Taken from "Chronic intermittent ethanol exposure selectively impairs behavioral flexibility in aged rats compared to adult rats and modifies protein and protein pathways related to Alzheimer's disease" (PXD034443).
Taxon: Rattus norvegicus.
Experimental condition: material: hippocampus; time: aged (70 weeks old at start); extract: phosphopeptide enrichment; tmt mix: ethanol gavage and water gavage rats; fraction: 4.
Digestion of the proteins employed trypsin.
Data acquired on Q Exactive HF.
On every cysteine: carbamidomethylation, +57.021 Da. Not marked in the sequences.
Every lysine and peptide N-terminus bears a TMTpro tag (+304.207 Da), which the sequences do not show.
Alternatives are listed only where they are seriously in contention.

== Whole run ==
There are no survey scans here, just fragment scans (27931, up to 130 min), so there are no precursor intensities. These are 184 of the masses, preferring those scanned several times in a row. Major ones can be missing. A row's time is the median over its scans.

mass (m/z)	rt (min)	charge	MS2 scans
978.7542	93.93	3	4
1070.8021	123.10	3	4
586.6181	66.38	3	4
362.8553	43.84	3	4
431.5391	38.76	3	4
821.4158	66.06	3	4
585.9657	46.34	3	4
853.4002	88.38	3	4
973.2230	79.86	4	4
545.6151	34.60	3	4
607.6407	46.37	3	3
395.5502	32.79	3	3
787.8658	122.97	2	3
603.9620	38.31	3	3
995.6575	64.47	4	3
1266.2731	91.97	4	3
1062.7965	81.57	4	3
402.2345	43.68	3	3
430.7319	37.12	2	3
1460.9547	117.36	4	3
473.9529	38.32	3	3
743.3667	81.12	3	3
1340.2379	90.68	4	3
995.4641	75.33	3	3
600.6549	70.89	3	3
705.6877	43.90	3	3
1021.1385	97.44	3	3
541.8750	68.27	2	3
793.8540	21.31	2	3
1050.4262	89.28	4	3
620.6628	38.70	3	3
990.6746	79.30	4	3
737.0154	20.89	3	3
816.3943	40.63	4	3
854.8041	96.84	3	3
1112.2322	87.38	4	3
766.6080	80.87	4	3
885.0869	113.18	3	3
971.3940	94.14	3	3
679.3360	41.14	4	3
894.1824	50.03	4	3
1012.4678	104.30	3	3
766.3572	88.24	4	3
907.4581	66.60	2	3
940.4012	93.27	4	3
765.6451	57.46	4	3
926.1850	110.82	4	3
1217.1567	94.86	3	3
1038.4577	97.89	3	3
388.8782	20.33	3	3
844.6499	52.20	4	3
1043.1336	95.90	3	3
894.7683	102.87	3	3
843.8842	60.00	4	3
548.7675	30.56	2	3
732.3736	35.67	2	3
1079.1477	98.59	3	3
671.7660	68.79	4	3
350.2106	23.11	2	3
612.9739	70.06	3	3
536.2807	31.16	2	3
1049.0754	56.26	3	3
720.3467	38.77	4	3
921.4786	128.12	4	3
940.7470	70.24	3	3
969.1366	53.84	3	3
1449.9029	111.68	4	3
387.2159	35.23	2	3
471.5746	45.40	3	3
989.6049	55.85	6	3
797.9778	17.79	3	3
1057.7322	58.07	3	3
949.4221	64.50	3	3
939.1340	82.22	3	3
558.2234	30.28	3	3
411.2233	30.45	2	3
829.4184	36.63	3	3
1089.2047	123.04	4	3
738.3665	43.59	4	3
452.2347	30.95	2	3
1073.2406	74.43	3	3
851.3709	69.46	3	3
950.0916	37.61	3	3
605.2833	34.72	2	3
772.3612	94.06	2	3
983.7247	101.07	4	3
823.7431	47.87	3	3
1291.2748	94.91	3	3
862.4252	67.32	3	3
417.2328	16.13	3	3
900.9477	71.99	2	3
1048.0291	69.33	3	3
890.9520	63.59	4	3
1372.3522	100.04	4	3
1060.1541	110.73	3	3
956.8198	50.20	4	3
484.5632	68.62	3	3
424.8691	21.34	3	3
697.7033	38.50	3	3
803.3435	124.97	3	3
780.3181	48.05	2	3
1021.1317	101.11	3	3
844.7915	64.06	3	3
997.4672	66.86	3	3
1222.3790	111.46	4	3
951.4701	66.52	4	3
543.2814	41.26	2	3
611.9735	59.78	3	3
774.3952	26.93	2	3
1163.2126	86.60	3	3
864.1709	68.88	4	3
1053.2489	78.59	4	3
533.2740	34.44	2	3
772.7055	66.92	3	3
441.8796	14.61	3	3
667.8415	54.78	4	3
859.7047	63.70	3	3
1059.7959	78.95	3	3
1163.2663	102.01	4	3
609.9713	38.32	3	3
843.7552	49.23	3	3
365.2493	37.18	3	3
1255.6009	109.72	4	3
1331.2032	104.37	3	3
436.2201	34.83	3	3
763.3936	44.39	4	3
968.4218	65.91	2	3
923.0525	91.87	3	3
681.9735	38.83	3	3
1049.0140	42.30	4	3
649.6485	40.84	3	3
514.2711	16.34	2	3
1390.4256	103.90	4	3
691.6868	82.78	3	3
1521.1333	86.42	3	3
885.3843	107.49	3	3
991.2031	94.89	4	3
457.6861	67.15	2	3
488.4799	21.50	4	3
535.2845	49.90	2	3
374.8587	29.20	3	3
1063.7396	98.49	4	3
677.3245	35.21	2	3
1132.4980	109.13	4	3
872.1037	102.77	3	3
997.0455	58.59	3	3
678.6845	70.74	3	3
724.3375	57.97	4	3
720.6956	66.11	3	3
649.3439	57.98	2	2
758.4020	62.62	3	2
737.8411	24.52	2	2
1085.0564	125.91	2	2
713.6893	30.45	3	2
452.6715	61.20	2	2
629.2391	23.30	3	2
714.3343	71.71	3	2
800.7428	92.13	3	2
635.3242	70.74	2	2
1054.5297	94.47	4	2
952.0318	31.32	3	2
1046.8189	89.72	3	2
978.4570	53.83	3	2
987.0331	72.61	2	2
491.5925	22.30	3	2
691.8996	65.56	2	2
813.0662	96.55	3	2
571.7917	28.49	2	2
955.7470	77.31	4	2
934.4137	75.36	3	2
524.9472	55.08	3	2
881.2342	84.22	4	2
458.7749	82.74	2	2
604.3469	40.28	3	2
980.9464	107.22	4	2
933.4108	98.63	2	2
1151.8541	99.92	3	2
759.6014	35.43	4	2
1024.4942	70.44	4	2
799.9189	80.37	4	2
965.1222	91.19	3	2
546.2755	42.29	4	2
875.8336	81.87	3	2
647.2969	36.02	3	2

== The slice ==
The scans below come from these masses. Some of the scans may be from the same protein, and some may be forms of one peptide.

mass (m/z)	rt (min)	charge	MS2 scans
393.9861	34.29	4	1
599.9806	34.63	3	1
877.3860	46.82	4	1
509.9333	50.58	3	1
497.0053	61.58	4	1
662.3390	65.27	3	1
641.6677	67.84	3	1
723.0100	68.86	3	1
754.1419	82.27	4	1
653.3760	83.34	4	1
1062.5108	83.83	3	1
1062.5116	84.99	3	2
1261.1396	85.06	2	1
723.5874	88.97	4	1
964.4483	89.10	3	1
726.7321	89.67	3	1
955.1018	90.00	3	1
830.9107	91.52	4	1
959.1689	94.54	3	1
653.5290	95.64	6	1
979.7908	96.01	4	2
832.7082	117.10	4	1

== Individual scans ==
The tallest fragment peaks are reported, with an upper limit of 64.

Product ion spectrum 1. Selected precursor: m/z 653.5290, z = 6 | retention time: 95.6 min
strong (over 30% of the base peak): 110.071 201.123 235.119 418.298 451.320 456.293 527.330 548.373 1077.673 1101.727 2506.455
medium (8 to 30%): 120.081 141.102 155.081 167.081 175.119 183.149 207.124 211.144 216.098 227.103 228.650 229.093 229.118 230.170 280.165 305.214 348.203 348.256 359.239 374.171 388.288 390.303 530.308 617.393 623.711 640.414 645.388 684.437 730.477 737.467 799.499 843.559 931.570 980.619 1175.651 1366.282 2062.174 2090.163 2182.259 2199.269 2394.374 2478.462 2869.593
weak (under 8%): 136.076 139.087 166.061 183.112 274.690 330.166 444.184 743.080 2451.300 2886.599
Interpreted peaks: 110.071 immonium H, 120.081 immonium F, 175.119 y1, 228.650 y4^2, 305.214 tag ion, 348.203 internal PIH, 359.239 y3, 390.303 a1, 418.298 b1, 456.293 y4, 527.330 y5, 623.711 b13^3, 640.414 y6, 684.437 internal PPGK, 737.467 y7, 931.570 y9, 1101.727 b5, 1366.282 b21^2, 2182.259 b16-18, 2394.374 b18
ID: LPPGKPGVGDVSRPFSPPIHSSS(ph)PPPIAPLAR
Assignment confidence: 55%
Close rivals: LPPGKPGVGDVSRPFSPPIHSS(ph)SPPPIAPLAR (15%); LPPGKPGVGDVSRPFS(ph)PPIHSSSPPPIAPLAR (10%); none of these (20%)
Too few site-determining ions to place the modification firmly.

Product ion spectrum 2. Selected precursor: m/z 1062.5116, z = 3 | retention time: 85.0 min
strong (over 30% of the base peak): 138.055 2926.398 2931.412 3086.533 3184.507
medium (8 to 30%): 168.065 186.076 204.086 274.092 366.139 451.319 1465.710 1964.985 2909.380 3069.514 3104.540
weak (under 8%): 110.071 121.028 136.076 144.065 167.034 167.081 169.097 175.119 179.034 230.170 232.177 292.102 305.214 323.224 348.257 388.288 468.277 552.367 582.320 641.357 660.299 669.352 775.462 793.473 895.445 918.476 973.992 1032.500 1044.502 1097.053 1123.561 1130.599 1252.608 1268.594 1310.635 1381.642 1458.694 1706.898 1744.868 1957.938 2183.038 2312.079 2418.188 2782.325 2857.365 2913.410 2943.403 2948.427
Interpreted peaks: 136.076 immonium Y, 305.214 tag ion, 451.319 y1, 468.277 b1, 552.367 y2, 582.320 b2, 641.357 a3, 669.352 b3, 775.462 y5-98, 895.445 b5, 918.476 y14-98^2, 1097.053 y17-98^2, 1123.561 b7, 1130.599 y8-98, 1252.608 b8, 1268.594 b20-98^2, 1310.635 y21-98^2, 1381.642 b9, 1706.898 y13-98, 1957.938 b14, 1964.985 y15-98
ID: YNSPELDEEGYSIRPEEPGS(ph)TK
Assignment confidence: 80%
Close rivals: YNSPELDEEGYS(ph)IRPEEPGSTK (10%)
Too few site-determining ions to place the modification firmly.

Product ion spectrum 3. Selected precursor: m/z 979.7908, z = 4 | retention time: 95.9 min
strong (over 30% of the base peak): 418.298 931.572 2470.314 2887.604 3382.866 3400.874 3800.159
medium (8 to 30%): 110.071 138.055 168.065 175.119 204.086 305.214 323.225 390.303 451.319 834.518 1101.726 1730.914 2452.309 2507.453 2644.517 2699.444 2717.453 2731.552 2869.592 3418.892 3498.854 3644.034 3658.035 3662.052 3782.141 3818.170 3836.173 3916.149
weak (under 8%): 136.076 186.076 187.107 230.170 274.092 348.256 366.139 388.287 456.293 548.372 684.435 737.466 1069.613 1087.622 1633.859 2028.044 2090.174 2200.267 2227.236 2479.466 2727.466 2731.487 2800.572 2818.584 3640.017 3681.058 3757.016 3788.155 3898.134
Interpreted peaks: 110.071 immonium H, 175.119 y1, 187.107 internal VS, 305.214 tag ion, 390.303 a1, 418.298 b1, 456.293 y4, 684.435 internal PPGK, 737.466 y7, 834.518 y8, 931.572 y9, 1087.622 y11-98, 1101.726 b5, 2200.267 b16, 2479.466 a19, 2507.453 b19, 2644.517 b20, 2717.453 y27-98, 2731.552 b21, 2800.572 b22-18, 2818.584 b22, 2887.604 b23-98, 3400.874 y31-98, 3498.854 y31, 3644.034 b31-98, 3916.149 prec
ID: LPPGKPGVGDVSRPFSPPIHSSS(ph)PPPIAPLAR
Assignment confidence: 80%
Close rivals: LPPGKPGVGDVSRPFSPPIHSS(ph)SPPPIAPLAR (5%)
Too few site-determining ions to place the modification firmly.

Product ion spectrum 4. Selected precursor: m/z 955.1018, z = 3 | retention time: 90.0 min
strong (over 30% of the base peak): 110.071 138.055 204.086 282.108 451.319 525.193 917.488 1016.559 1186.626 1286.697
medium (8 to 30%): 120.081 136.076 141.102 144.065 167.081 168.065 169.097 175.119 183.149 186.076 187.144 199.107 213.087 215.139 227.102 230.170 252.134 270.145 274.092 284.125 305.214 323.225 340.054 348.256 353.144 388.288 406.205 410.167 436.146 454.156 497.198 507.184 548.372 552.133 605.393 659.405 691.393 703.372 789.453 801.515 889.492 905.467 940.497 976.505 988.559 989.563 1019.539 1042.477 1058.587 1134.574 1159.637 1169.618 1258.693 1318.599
Interpreted peaks: 175.119 y1, 305.214 tag ion, 348.256 a1, 406.205 y4, 703.372 y7, 905.467 y9, 976.505 y10, 1042.477 b7-98, 1134.574 y12
ID: AES(ph)TS(ph)SISSTNSLSAATTPTVGSSR
Assignment confidence: 15%
Close rivals: AES(ph)TSS(ph)ISSTNSLSAATTPTVGSSR (15%); AESTS(ph)S(ph)ISSTNSLSAATTPTVGSSR (10%); AEST(ph)S(ph)SISSTNSLSAATTPTVGSSR (10%); none of these (50%)
Too few site-determining ions to place the modification firmly.

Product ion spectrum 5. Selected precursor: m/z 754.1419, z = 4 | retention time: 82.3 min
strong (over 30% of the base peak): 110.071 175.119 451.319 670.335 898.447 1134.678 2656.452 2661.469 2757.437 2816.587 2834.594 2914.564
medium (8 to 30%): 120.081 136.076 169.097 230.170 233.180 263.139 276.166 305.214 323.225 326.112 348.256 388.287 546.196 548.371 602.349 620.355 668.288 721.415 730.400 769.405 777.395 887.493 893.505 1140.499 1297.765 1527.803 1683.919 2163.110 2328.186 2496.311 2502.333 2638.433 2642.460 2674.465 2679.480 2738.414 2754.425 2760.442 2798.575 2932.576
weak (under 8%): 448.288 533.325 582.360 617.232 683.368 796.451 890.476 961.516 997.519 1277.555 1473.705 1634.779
Interpreted peaks: 120.081 immonium F, 175.119 y1, 276.166 y2, 305.214 tag ion, 602.349 y8-98^2, 683.368 b4, 796.451 b5, 1134.678 y7
ID: GSSFLTSKES(ph)S(ph)PLKSETR
Assignment confidence: 40%
Close rivals: GSSFLTS(ph)KESS(ph)PLKSETR (25%); GSSFLT(ph)SKESS(ph)PLKSETR (20%); none of these (15%)
Too few site-determining ions to place the modification firmly.

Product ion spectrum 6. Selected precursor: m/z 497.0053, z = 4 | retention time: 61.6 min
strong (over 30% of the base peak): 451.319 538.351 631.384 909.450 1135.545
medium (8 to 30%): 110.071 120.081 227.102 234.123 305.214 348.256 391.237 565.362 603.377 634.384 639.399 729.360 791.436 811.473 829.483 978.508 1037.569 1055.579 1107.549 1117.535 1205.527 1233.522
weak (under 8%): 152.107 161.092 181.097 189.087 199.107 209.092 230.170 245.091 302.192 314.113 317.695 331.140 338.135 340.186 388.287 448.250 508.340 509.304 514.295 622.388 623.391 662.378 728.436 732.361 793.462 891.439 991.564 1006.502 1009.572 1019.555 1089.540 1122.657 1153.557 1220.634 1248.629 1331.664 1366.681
Interpreted peaks: 161.092 internal TS-28, 189.087 internal TS, 199.107 internal PE-28, 209.092 internal PE-18, 227.102 internal PE, 305.214 tag ion, 340.186 internal PEL, 451.319 y1, 538.351 y2, 631.384 b3-98, 639.399 y3, 728.436 b4-98, 729.360 b3, 909.450 b5-98, 1006.502 b6-98, 1135.545 b7-98, 1205.527 a7, 1233.522 b7, 1248.629 b8-98
ID: RST(ph)PT(ph)PELTSK
Assignment confidence: 60%
Close rivals: RS(ph)TPT(ph)PELTSK (35%)
Too few site-determining ions to place the modification firmly.

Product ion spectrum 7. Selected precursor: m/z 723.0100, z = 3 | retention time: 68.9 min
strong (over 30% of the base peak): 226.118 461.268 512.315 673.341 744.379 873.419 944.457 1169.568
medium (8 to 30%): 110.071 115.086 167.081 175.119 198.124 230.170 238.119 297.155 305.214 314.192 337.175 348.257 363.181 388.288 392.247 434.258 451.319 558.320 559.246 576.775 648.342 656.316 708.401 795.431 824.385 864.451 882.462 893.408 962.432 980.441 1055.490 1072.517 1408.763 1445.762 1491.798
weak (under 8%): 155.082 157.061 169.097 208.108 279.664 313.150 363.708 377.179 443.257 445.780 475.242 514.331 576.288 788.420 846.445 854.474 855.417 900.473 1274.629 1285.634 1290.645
Interpreted peaks: 169.097 internal PA, 175.119 y1, 198.124 internal PQ-28, 226.118 internal PQ, 297.155 internal PQA, 305.214 tag ion, 313.150 internal SPQ, 337.175 y6^2, 392.247 b1, 461.268 b2-98, 475.242 y4, 558.320 b3-98, 559.246 b2, 576.288 y5, 576.775 y11-17^2, 656.316 y6-17, 673.341 y6, 744.379 y7, 824.385 b5, 855.417 y8-18, 873.419 y8, 893.408 b6-18, 900.473 b7-98, 944.457 y9, 980.441 b7-18, 1055.490 y10-17, 1072.517 y10, 1169.568 y11
ID: SS(ph)PPASSPQAEAPTGGWR
Assignment confidence: 98%
Close rivals: n/a

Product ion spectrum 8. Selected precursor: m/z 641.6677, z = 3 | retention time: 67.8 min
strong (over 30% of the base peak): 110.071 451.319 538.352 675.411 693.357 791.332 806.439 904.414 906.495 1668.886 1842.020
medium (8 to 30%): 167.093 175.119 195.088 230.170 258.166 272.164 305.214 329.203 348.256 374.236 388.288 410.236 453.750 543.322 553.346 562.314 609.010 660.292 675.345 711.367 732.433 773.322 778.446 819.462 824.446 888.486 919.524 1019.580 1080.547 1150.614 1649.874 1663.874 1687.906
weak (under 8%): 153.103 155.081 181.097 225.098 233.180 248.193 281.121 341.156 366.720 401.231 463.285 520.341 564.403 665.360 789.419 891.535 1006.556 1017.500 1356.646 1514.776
Interpreted peaks: 110.071 immonium H, 167.093 internal GH-28, 195.088 internal GH, 225.098 internal HS, 305.214 tag ion, 329.203 y3-18^2, 366.720 y4^2, 401.231 y5-18^2, 410.236 y5^2, 451.319 y1, 453.750 y6^2, 520.341 y2-18, 538.352 y2, 562.314 b3-98, 609.010 prec-98^3, 660.292 b3, 675.411 y3, 693.357 b4-98, 732.433 y4, 773.322 b4-18, 791.332 b4, 806.439 b5-98, 819.462 y5, 888.486 y6-18, 904.414 b5, 906.495 y6, 919.524 b6-98, 1006.556 b7-98, 1017.500 b6, 1019.580 y7, 1150.614 b9-98
ID: S(ph)TSMLISSGHSK
Assignment confidence: 85%
Close rivals: ST(ph)SMLISSGHSK (10%)
Too few site-determining ions to place the modification firmly.

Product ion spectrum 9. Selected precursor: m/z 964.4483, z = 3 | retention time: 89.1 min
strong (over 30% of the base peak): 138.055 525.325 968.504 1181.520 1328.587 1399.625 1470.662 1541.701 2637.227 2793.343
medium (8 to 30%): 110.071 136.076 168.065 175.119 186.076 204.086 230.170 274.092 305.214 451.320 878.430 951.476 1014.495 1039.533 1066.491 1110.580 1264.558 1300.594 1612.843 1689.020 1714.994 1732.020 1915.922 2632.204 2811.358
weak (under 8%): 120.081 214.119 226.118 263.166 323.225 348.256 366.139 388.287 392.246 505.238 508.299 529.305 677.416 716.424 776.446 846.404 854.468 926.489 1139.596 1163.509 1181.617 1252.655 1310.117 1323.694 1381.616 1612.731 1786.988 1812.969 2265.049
Interpreted peaks: 110.071 immonium H, 120.081 immonium F, 136.076 immonium Y, 175.119 y1, 214.119 internal AAA, 226.118 internal APG, 263.166 y4^2, 305.214 tag ion, 392.246 b1, 505.238 b6^2, 508.299 y4-17, 525.325 y4, 529.305 b2, 878.430 b5, 968.504 y9-98, 1039.533 y10-98, 1066.491 b7, 1110.580 y11-98, 1163.509 b8-18, 1181.520 b8, 1181.617 y12-98, 1252.655 y13-98, 1300.594 a9, 1310.117 b24-98^2, 1323.694 y14-98, 1328.587 b9, 1381.616 b10-18, 1399.625 b10, 1470.662 b11, 1541.701 b12, 1612.731 b13, 1612.843 y17-98, 1915.922 y20-98, 2265.049 y23-98
ID: SHSFDMGDFAAAAAAAPGGYS(ph)PPRR
Assignment confidence: 99%
Close rivals: n/a

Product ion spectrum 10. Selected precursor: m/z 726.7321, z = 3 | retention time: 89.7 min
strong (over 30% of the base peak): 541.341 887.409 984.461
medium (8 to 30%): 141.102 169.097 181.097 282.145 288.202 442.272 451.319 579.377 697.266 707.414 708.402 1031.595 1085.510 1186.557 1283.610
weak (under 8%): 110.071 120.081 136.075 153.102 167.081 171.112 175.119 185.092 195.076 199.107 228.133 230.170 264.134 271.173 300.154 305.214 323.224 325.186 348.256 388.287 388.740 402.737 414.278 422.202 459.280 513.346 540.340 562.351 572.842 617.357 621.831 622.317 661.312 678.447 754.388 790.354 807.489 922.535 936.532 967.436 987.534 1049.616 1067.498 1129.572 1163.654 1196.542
Interpreted peaks: 110.071 immonium H, 271.173 b2^2, 305.214 tag ion, 325.186 internal PLN, 402.737 b5-98^2, 414.278 a1, 442.272 b1, 451.319 y1, 459.280 b6-98^2, 513.346 a2, 541.341 b2, 562.351 y2-17, 572.842 b8-98^2, 579.377 y2, 621.831 b8^2, 678.447 y3, 707.414 b4-98, 807.489 y4, 936.532 y5, 1031.595 b7-98, 1049.616 y6, 1129.572 b7, 1163.654 y7
ID: HVPS(ph)PLNLEEVQK
Assignment confidence: 99%
Close rivals: n/a

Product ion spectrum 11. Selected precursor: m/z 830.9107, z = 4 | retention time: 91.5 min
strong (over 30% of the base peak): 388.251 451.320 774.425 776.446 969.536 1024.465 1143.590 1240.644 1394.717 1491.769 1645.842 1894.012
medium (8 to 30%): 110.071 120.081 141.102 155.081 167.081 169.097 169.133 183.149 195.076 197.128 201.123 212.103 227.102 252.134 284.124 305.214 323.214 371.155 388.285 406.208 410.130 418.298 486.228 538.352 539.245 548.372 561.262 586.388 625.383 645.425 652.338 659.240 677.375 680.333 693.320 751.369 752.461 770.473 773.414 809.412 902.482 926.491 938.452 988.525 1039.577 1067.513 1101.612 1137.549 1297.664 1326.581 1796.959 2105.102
Interpreted peaks: 141.102 internal PA-28, 155.081 internal PG, 169.097 internal PA, 252.134 internal PGP, 284.124 internal PAD, 305.214 tag ion, 371.155 internal PADS, 406.208 internal PGPPG, 486.228 b1, 539.245 internal PPAASD, 652.338 a3, 677.375 y7, 680.333 b3, 751.369 b4, 774.425 y8, 902.482 y10, 926.491 b7-98, 1024.465 b7, 1039.577 b8-98, 1137.549 b8, 1143.590 y13, 1240.644 y14, 1297.664 y15, 1394.717 y16, 1491.769 y17, 1645.842 y19
ID: T(ph)PPAASDIPADSPAPGPPGPPGSAGPPGPPGPR
Assignment confidence: 90%
Close rivals: n/a

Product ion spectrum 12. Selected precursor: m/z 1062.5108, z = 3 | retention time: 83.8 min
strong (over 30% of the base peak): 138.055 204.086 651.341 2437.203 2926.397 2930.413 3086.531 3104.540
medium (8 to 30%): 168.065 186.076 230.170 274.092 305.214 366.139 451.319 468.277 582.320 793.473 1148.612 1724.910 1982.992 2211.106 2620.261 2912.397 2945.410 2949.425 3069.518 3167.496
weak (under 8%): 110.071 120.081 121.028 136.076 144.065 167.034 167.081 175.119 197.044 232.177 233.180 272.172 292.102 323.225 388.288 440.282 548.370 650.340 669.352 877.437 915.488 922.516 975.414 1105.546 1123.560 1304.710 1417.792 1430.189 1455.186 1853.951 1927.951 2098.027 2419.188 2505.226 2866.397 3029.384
Interpreted peaks: 136.076 immonium Y, 305.214 tag ion, 440.282 a1, 451.319 y1, 468.277 b1, 582.320 b2, 651.341 b3-98, 793.473 y5, 877.437 b5-98, 922.516 y6, 975.414 b5, 1105.546 b7-98, 1148.612 y8, 1304.710 y9, 1417.792 y10, 1724.910 y13, 1853.951 y14, 1982.992 y15, 2098.027 y16, 2211.106 y17, 2419.188 y19-18, 2437.203 y19, 2620.261 y21-98
ID: YNS(ph)PELDEEGYSIRPEEPGSTK
Assignment confidence: 99%
Close rivals: n/a

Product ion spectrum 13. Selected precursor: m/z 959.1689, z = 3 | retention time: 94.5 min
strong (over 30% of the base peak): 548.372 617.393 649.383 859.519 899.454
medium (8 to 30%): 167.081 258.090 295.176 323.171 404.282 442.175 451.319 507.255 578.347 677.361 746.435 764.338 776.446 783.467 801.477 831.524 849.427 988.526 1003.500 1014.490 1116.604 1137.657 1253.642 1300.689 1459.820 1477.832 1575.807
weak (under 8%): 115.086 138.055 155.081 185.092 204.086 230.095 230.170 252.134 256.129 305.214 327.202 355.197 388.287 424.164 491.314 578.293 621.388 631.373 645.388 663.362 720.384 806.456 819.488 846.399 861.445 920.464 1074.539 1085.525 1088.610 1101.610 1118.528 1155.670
Interpreted peaks: 155.081 internal PG, 167.081 internal PS-18, 185.092 internal PS, 230.095 internal PC-28, 252.134 internal PGP, 256.129 internal SAP, 258.090 internal PC, 305.214 tag ion, 323.171 internal PGPA, 355.197 internal PSAV, 404.282 b1, 442.175 internal PCPS, 451.319 y1, 491.314 b2, 507.255 internal PSPGPA, 548.372 y2, 578.347 b3, 617.393 y3-98, 621.388 a4, 631.373 b4-18, 649.383 b4, 746.435 b5, 801.477 y5-98, 831.524 a6, 859.519 b6, 899.454 y5, 1088.610 a8, 1116.604 b8, 1155.670 y9-98, 1253.642 y9, 1300.689 b10, 1477.832 y13-98, 1575.807 y13
ID: VSSAPIPCPSPGPAPSAVPSS(ph)PK
Assignment confidence: 98%
Close rivals: n/a

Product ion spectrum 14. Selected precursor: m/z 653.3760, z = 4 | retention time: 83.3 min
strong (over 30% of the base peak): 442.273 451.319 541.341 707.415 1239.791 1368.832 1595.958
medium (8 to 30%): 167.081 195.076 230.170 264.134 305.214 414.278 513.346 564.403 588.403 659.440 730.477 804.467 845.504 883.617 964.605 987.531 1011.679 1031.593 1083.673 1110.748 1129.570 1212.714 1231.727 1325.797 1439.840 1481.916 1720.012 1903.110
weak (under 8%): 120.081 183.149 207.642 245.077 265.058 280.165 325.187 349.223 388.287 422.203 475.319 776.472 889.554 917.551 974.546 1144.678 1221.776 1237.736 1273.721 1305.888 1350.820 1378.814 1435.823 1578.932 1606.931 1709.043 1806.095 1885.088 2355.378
Relative to scan 10, this peptide measures about 432.30 Da heavier. Recurring here: that scan's b1, b2, b7 and y1. Shifted by that mass: scan 10's y2 to 1011.679 (y3 here), y3 to 1110.748 (y4 here), y4 to 1239.791 (y5 here), y5 to 1368.832 (y6 here), y6 to 1481.916 (y7 here).
Interpreted peaks: 265.058 internal PS(ph), 305.214 tag ion, 325.187 internal PLN, 414.278 a1, 442.273 b1, 451.319 y1, 513.346 a2, 541.341 b2, 707.415 b4-98, 804.467 b5-98, 883.617 y2, 917.551 b6-98, 1011.679 y3, 1031.593 b7-98, 1110.748 y4, 1129.570 b7, 1144.678 b8-98, 1221.776 y5-18, 1239.791 y5, 1273.721 b9-98, 1350.820 y6-18, 1368.832 y6, 1481.916 y7, 1578.932 y8-17, 1595.958 y8, 1709.043 y9, 1806.095 y10
ID: HVPS(ph)PLNLEEVQKK
Assignment confidence: 99%
Close rivals: n/a

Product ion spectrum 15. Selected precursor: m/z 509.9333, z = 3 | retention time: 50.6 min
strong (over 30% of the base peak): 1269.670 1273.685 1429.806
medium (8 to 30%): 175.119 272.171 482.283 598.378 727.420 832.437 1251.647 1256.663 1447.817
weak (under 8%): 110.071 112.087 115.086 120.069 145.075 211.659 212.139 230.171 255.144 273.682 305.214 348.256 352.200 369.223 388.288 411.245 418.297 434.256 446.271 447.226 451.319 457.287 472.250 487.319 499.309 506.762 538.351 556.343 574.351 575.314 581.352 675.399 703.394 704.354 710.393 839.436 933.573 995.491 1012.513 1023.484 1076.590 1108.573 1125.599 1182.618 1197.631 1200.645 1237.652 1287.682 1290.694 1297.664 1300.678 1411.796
Interpreted peaks: 112.087 immonium R-17, 175.119 y1, 255.144 y2-17, 272.171 y2, 305.214 tag ion, 411.245 y3-17, 418.297 b1, 472.250 y8^2, 482.283 y4-17, 487.319 b2-98, 499.309 y4, 506.762 y9-98^2, 574.351 b3-98, 581.352 y5-17, 598.378 y5, 703.394 b4-98, 710.393 y6-17, 727.420 y6, 832.437 b5-98, 839.436 y7-17, 1012.513 y9-98
ID: LS(ph)SEEVARPR
Assignment confidence: 95%
Close rivals: n/a

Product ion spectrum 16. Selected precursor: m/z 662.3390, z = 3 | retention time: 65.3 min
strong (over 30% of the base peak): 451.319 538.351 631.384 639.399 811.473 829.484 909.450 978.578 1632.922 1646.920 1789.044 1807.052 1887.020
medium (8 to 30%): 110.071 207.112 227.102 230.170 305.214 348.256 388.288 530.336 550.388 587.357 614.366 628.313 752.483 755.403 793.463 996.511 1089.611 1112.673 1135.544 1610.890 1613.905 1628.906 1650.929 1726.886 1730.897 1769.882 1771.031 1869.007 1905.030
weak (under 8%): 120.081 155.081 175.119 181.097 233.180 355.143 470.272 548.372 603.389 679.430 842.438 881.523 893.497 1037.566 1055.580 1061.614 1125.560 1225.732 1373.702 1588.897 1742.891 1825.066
Interpreted peaks: 305.214 tag ion, 451.319 y1, 530.336 b2-98, 538.351 y2, 628.313 b2, 631.384 b3-98, 639.399 y3, 752.483 y4, 881.523 y5, 909.450 b5-98, 978.578 y6, 1061.614 y7-98, 1135.544 b7-98
ID: RS(ph)TPT(ph)PELTSK
Assignment confidence: 85%
Close rivals: RST(ph)PT(ph)PELTSK (10%)
Too few site-determining ions to place the modification firmly.

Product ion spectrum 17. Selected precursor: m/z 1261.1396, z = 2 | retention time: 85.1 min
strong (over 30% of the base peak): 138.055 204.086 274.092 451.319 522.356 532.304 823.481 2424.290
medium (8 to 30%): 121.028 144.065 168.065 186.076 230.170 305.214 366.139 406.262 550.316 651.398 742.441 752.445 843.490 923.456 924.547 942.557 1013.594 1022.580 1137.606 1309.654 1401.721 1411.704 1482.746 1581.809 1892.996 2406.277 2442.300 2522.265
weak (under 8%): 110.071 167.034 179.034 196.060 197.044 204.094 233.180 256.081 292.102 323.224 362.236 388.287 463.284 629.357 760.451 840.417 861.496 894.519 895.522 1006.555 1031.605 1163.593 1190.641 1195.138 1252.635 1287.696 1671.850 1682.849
Interpreted peaks: 305.214 tag ion, 406.262 b1, 451.319 y1, 463.284 b2, 522.356 y2, 532.304 b3-18, 550.316 b3, 629.357 b4-18, 651.398 y3, 742.441 b5-18, 752.445 y4, 760.451 b5, 823.481 y5, 843.490 b6-18, 861.496 b6, 894.519 y6, 895.522 y6 M+1, 942.557 b7-18, 1013.594 b8-18, 1022.580 y7, 1031.605 b8, 1137.606 y8, 1252.635 y9, 1309.654 y10, 1401.721 b12-98, 1671.850 b15-98
ID: TGSPLTVAT(ph)GN(deam)DQAATEAK
Assignment confidence: 90%
Close rivals: n/a

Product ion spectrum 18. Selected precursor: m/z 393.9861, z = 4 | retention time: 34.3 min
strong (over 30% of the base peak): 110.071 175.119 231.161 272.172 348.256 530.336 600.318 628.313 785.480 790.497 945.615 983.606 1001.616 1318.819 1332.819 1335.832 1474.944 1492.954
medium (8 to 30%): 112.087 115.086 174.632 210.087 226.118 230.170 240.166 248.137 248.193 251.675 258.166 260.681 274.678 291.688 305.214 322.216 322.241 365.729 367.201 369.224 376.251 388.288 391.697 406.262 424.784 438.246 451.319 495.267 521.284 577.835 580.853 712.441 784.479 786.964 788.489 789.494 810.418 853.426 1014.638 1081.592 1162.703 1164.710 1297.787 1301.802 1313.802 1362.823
Interpreted peaks: 112.087 immonium R-17, 175.119 y1, 226.118 internal PGA, 231.161 b1^2, 305.214 tag ion, 391.697 b4^2, 424.784 y5^2, 530.336 b2-98, 600.318 a2, 628.313 b2, 786.964 prec^2, 853.426 b5, 945.615 y6, 1014.638 y7-98
ID: RS(ph)PGAIKR
Assignment confidence: 99%
Close rivals: n/a

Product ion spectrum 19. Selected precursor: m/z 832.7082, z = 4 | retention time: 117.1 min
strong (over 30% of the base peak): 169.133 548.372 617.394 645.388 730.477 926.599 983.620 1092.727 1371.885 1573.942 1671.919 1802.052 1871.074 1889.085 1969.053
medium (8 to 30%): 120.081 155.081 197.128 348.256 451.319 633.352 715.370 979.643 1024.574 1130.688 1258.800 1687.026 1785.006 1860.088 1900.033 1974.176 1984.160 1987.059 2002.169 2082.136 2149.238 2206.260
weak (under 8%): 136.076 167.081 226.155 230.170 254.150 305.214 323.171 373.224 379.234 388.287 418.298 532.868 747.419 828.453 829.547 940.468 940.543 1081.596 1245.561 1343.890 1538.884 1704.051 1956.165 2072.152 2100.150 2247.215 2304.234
Interpreted peaks: 120.081 immonium F, 155.081 internal GP, 169.133 internal PV-28, 197.128 internal PV, 254.150 internal GPV, 305.214 tag ion, 418.298 b1, 451.319 y1, 548.372 y2, 617.394 y3-98, 715.370 y3, 730.477 y4-98, 828.453 y4, 829.547 y5-98, 926.599 y6-98, 979.643 b3, 983.620 y7-98, 1024.574 y6, 1081.596 y7, 1092.727 b4, 1130.688 y8-98, 1258.800 b6-98, 1371.885 b7-98, 1538.884 b8-18, 1573.942 b9-98, 1671.919 b9, 1687.026 b10-98, 1785.006 b10, 1802.052 b11-98, 1889.085 b12-98, 1900.033 b11, 1969.053 b12-18, 1987.059 b12, 2002.169 b13-98, 2072.152 a13, 2082.136 b13-18, 2100.150 b13, 2149.238 b14-98, 2206.260 b15-98, 2247.215 b14, 2304.234 b15
ID: IEKLPS(ph)ISDLDSIFGPVLS(ph)PK
Assignment confidence: 90%
Close rivals: IEKLPSIS(ph)DLDSIFGPVLS(ph)PK (10%)
Too few site-determining ions to place the modification firmly.

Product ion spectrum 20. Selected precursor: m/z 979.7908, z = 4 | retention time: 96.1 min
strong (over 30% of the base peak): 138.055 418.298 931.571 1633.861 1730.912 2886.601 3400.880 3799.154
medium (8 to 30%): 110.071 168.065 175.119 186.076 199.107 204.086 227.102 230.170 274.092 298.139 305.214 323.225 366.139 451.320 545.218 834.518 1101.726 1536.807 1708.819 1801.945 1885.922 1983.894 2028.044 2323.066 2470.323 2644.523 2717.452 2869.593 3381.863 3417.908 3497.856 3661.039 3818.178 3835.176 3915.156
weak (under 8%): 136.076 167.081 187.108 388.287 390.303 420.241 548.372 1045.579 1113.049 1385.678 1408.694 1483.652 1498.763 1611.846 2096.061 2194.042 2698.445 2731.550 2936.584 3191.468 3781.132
Interpreted peaks: 110.071 immonium H, 175.119 y1, 305.214 tag ion, 390.303 a1, 418.298 b1, 834.518 y8, 931.571 y9, 1101.726 b5, 2644.523 b20, 2717.452 y27-98, 2731.550 b21, 3400.880 y31-98
ID: LPPGKPGVGDVSRPFSPPIHSSS(ph)PPPIAPLAR
Assignment confidence: 65%
Close rivals: LPPGKPGVGDVSRPFSPPIHSS(ph)SPPPIAPLAR (15%); LPPGKPGVGDVSRPFSPPIHS(ph)SSPPPIAPLAR (5%); none of these (15%)
Too few site-determining ions to place the modification firmly.

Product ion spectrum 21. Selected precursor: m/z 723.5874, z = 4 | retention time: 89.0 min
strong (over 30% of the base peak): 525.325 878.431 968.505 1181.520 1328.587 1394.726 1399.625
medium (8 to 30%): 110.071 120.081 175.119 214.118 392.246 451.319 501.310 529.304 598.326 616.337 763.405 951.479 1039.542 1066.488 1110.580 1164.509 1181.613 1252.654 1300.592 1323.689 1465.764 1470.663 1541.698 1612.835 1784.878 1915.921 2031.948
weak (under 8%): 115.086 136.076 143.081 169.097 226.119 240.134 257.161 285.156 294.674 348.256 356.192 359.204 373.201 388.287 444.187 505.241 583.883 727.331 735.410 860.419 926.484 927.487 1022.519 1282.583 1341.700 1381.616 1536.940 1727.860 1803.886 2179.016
The same neutral mass as scan 9, in a different charge state and at about the same time. Shared peaks include that scan's b7, b8, b9, b10, b11, b12, y1 and y4.
Interpreted peaks: 110.071 immonium H, 115.086 internal AA-28, 120.081 immonium F, 136.076 immonium Y, 143.081 internal AA, 169.097 internal AP, 175.119 y1, 214.118 internal AAA, 226.119 internal APG, 240.134 internal AAP, 285.156 internal AAAA, 373.201 b4-18^2, 392.246 b1, 501.310 a2, 505.241 b6^2, 525.325 y4, 529.304 b2, 598.326 b3-18, 616.337 b3, 735.410 a4, 763.405 b4, 860.419 b5-18, 878.431 b5, 968.505 y9-98, 1039.542 y10-98, 1066.488 b7, 1110.580 y11-98, 1181.520 b8, 1181.613 y12-98, 1252.654 y13-98, 1300.592 a9, 1323.689 y14-98, 1328.587 b9, 1381.616 b10-18, 1394.726 y15-98, 1399.625 b10, 1465.764 y16-98, 1470.663 b11, 1541.698 b12, 1612.835 y17-98, 1727.860 y18-98, 1784.878 y19-98, 1915.921 y20-98
ID: SHSFDMGDFAAAAAAAPGGYS(ph)PPRR
Assignment confidence: 99%
Close rivals: n/a

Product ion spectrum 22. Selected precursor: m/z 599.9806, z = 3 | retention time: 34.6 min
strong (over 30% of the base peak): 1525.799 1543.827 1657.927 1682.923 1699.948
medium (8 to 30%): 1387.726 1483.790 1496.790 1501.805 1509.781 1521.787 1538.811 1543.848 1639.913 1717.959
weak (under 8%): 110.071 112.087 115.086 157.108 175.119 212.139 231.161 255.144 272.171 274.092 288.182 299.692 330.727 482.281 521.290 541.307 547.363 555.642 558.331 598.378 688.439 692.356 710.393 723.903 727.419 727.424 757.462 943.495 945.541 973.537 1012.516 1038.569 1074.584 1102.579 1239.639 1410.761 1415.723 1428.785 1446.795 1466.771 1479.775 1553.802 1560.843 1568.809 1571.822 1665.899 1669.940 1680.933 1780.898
Relative to scan 15, this peptide measures about 270.14 Da heavier. Shared peaks include scan 15's y1, y2, y5 and y6. Shifted by that mass: scan 15's b1 to 688.439 (b3 here).
Interpreted peaks: 112.087 immonium R-17, 157.108 y1-18, 175.119 y1, 231.161 b1^2, 255.144 y2-17, 272.171 y2, 288.182 b2^2, 299.692 y5^2, 482.281 y4-17, 547.363 a2, 558.331 b2-17, 598.378 y5, 688.439 b3, 710.393 y6-17, 727.419 y6, 757.462 b4-98, 943.495 y8, 973.537 b6-98, 1012.516 y9-98, 1102.579 b7-98, 1239.639 y11-98, 1428.785 b10-98
ID: RNLS(ph)SEEVARPR
Assignment confidence: 85%
Close rivals: none of these (15%)

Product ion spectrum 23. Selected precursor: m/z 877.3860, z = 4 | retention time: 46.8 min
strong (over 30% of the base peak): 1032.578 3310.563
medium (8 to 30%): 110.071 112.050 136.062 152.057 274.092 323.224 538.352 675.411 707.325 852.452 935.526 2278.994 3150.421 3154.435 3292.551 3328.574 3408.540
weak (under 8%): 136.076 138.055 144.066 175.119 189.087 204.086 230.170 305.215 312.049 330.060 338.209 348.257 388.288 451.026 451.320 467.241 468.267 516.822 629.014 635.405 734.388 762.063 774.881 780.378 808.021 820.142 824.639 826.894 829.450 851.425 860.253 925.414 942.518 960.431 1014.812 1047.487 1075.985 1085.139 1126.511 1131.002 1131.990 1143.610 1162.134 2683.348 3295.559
Interpreted peaks: 110.071 immonium H, 136.076 immonium Y, 305.215 tag ion, 338.209 y3^2, 451.320 y1, 468.267 y5^2, 538.352 y2, 675.411 y3, 935.526 y5, 1032.578 y6, 1047.487 b8-98, 1143.610 y7-18
ID: DTDSTGS(ph)PDRDGMQPS(ph)PHEPPYHSK
Assignment confidence: 40%
Close rivals: DTDS(ph)TGSPDRDGMQPS(ph)PHEPPYHSK (20%); DT(ph)DSTGSPDRDGMQPS(ph)PHEPPYHSK (10%); DTDST(ph)GSPDRDGMQPS(ph)PHEPPYHSK (10%); none of these (20%)
Too few site-determining ions to place the modification firmly.

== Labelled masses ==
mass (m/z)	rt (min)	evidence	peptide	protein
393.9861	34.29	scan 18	RS(ph)PGAIKR	Sgip1
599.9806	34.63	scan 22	RNLS(ph)SEEVARPR	Sgip1
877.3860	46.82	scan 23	DTDSTGS(ph)PDRDGMQPS(ph)PHEPPYHSK (only a guess)	Sgip1, if the peptide is right
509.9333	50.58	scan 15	LS(ph)SEEVARPR	Sgip1
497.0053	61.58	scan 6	RST(ph)PT(ph)PELTSK (site uncertain)	Sgip1
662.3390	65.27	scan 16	RS(ph)TPT(ph)PELTSK (site uncertain)	Sgip1
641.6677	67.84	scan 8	S(ph)TSMLISSGHSK (site uncertain)	Dmxl1
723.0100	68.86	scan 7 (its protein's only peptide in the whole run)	SS(ph)PPASSPQAEAPTGGWR	Grk6 (rests on one peptide)
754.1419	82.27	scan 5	GSSFLTSKES(ph)S(ph)PLKSETR (site uncertain)	Dmxl1
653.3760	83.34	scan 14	HVPS(ph)PLNLEEVQKK	Sgip1
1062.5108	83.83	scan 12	YNS(ph)PELDEEGYSIRPEEPGSTK	Sgip1
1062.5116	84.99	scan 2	YNSPELDEEGYSIRPEEPGS(ph)TK (site uncertain)	Sgip1
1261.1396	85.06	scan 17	TGSPLTVAT(ph)GN(deam)DQAATEAK	Sgip1
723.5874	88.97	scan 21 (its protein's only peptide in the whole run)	SHSFDMGDFAAAAAAAPGGYS(ph)PPRR	Lrfn2 (rests on one peptide)
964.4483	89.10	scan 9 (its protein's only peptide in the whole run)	SHSFDMGDFAAAAAAAPGGYS(ph)PPRR	Lrfn2 (rests on one peptide)
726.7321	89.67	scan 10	HVPS(ph)PLNLEEVQK	Sgip1
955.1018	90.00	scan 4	AES(ph)TS(ph)SISSTNSLSAATTPTVGSSR (only a guess)	a variant or close relative of Sgip1, if the peptide is right
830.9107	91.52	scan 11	T(ph)PPAASDIPADSPAPGPPGPPGSAGPPGPPGPR	Sgip1
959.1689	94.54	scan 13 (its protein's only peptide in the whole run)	VSSAPIPCPSPGPAPSAVPSS(ph)PK	Bag3 (rests on one peptide)
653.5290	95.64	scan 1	LPPGKPGVGDVSRPFSPPIHSSS(ph)PPPIAPLAR (uncertain)	Sgip1, if the peptide is right
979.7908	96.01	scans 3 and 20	LPPGKPGVGDVSRPFSPPIHSSS(ph)PPPIAPLAR (site uncertain)	Sgip1
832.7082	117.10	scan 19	IEKLPS(ph)ISDLDSIFGPVLS(ph)PK (site uncertain)	Sgip1

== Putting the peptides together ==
- Scans 2, 3, 6, 10, 11, 12, 14, 15, 16, 17, 18, 19, 20 and 22: 11 peptides of SH3-containing GRB2-like protein 3-interacting protein 1 (Sgip1, P0DJJ3). These scans cover residues 76-97, 159-188, 263-302, 335-381 and 470-501 of its 827 residues. Scans 1, 4 and 23 may belong here too.
- Scans 5 and 8: 2 peptides of DmX-like protein 1 (Dmxl1, A0A8I5ZU67). These scans cover residues 572-583 and 1895-1912 of its 3064 residues.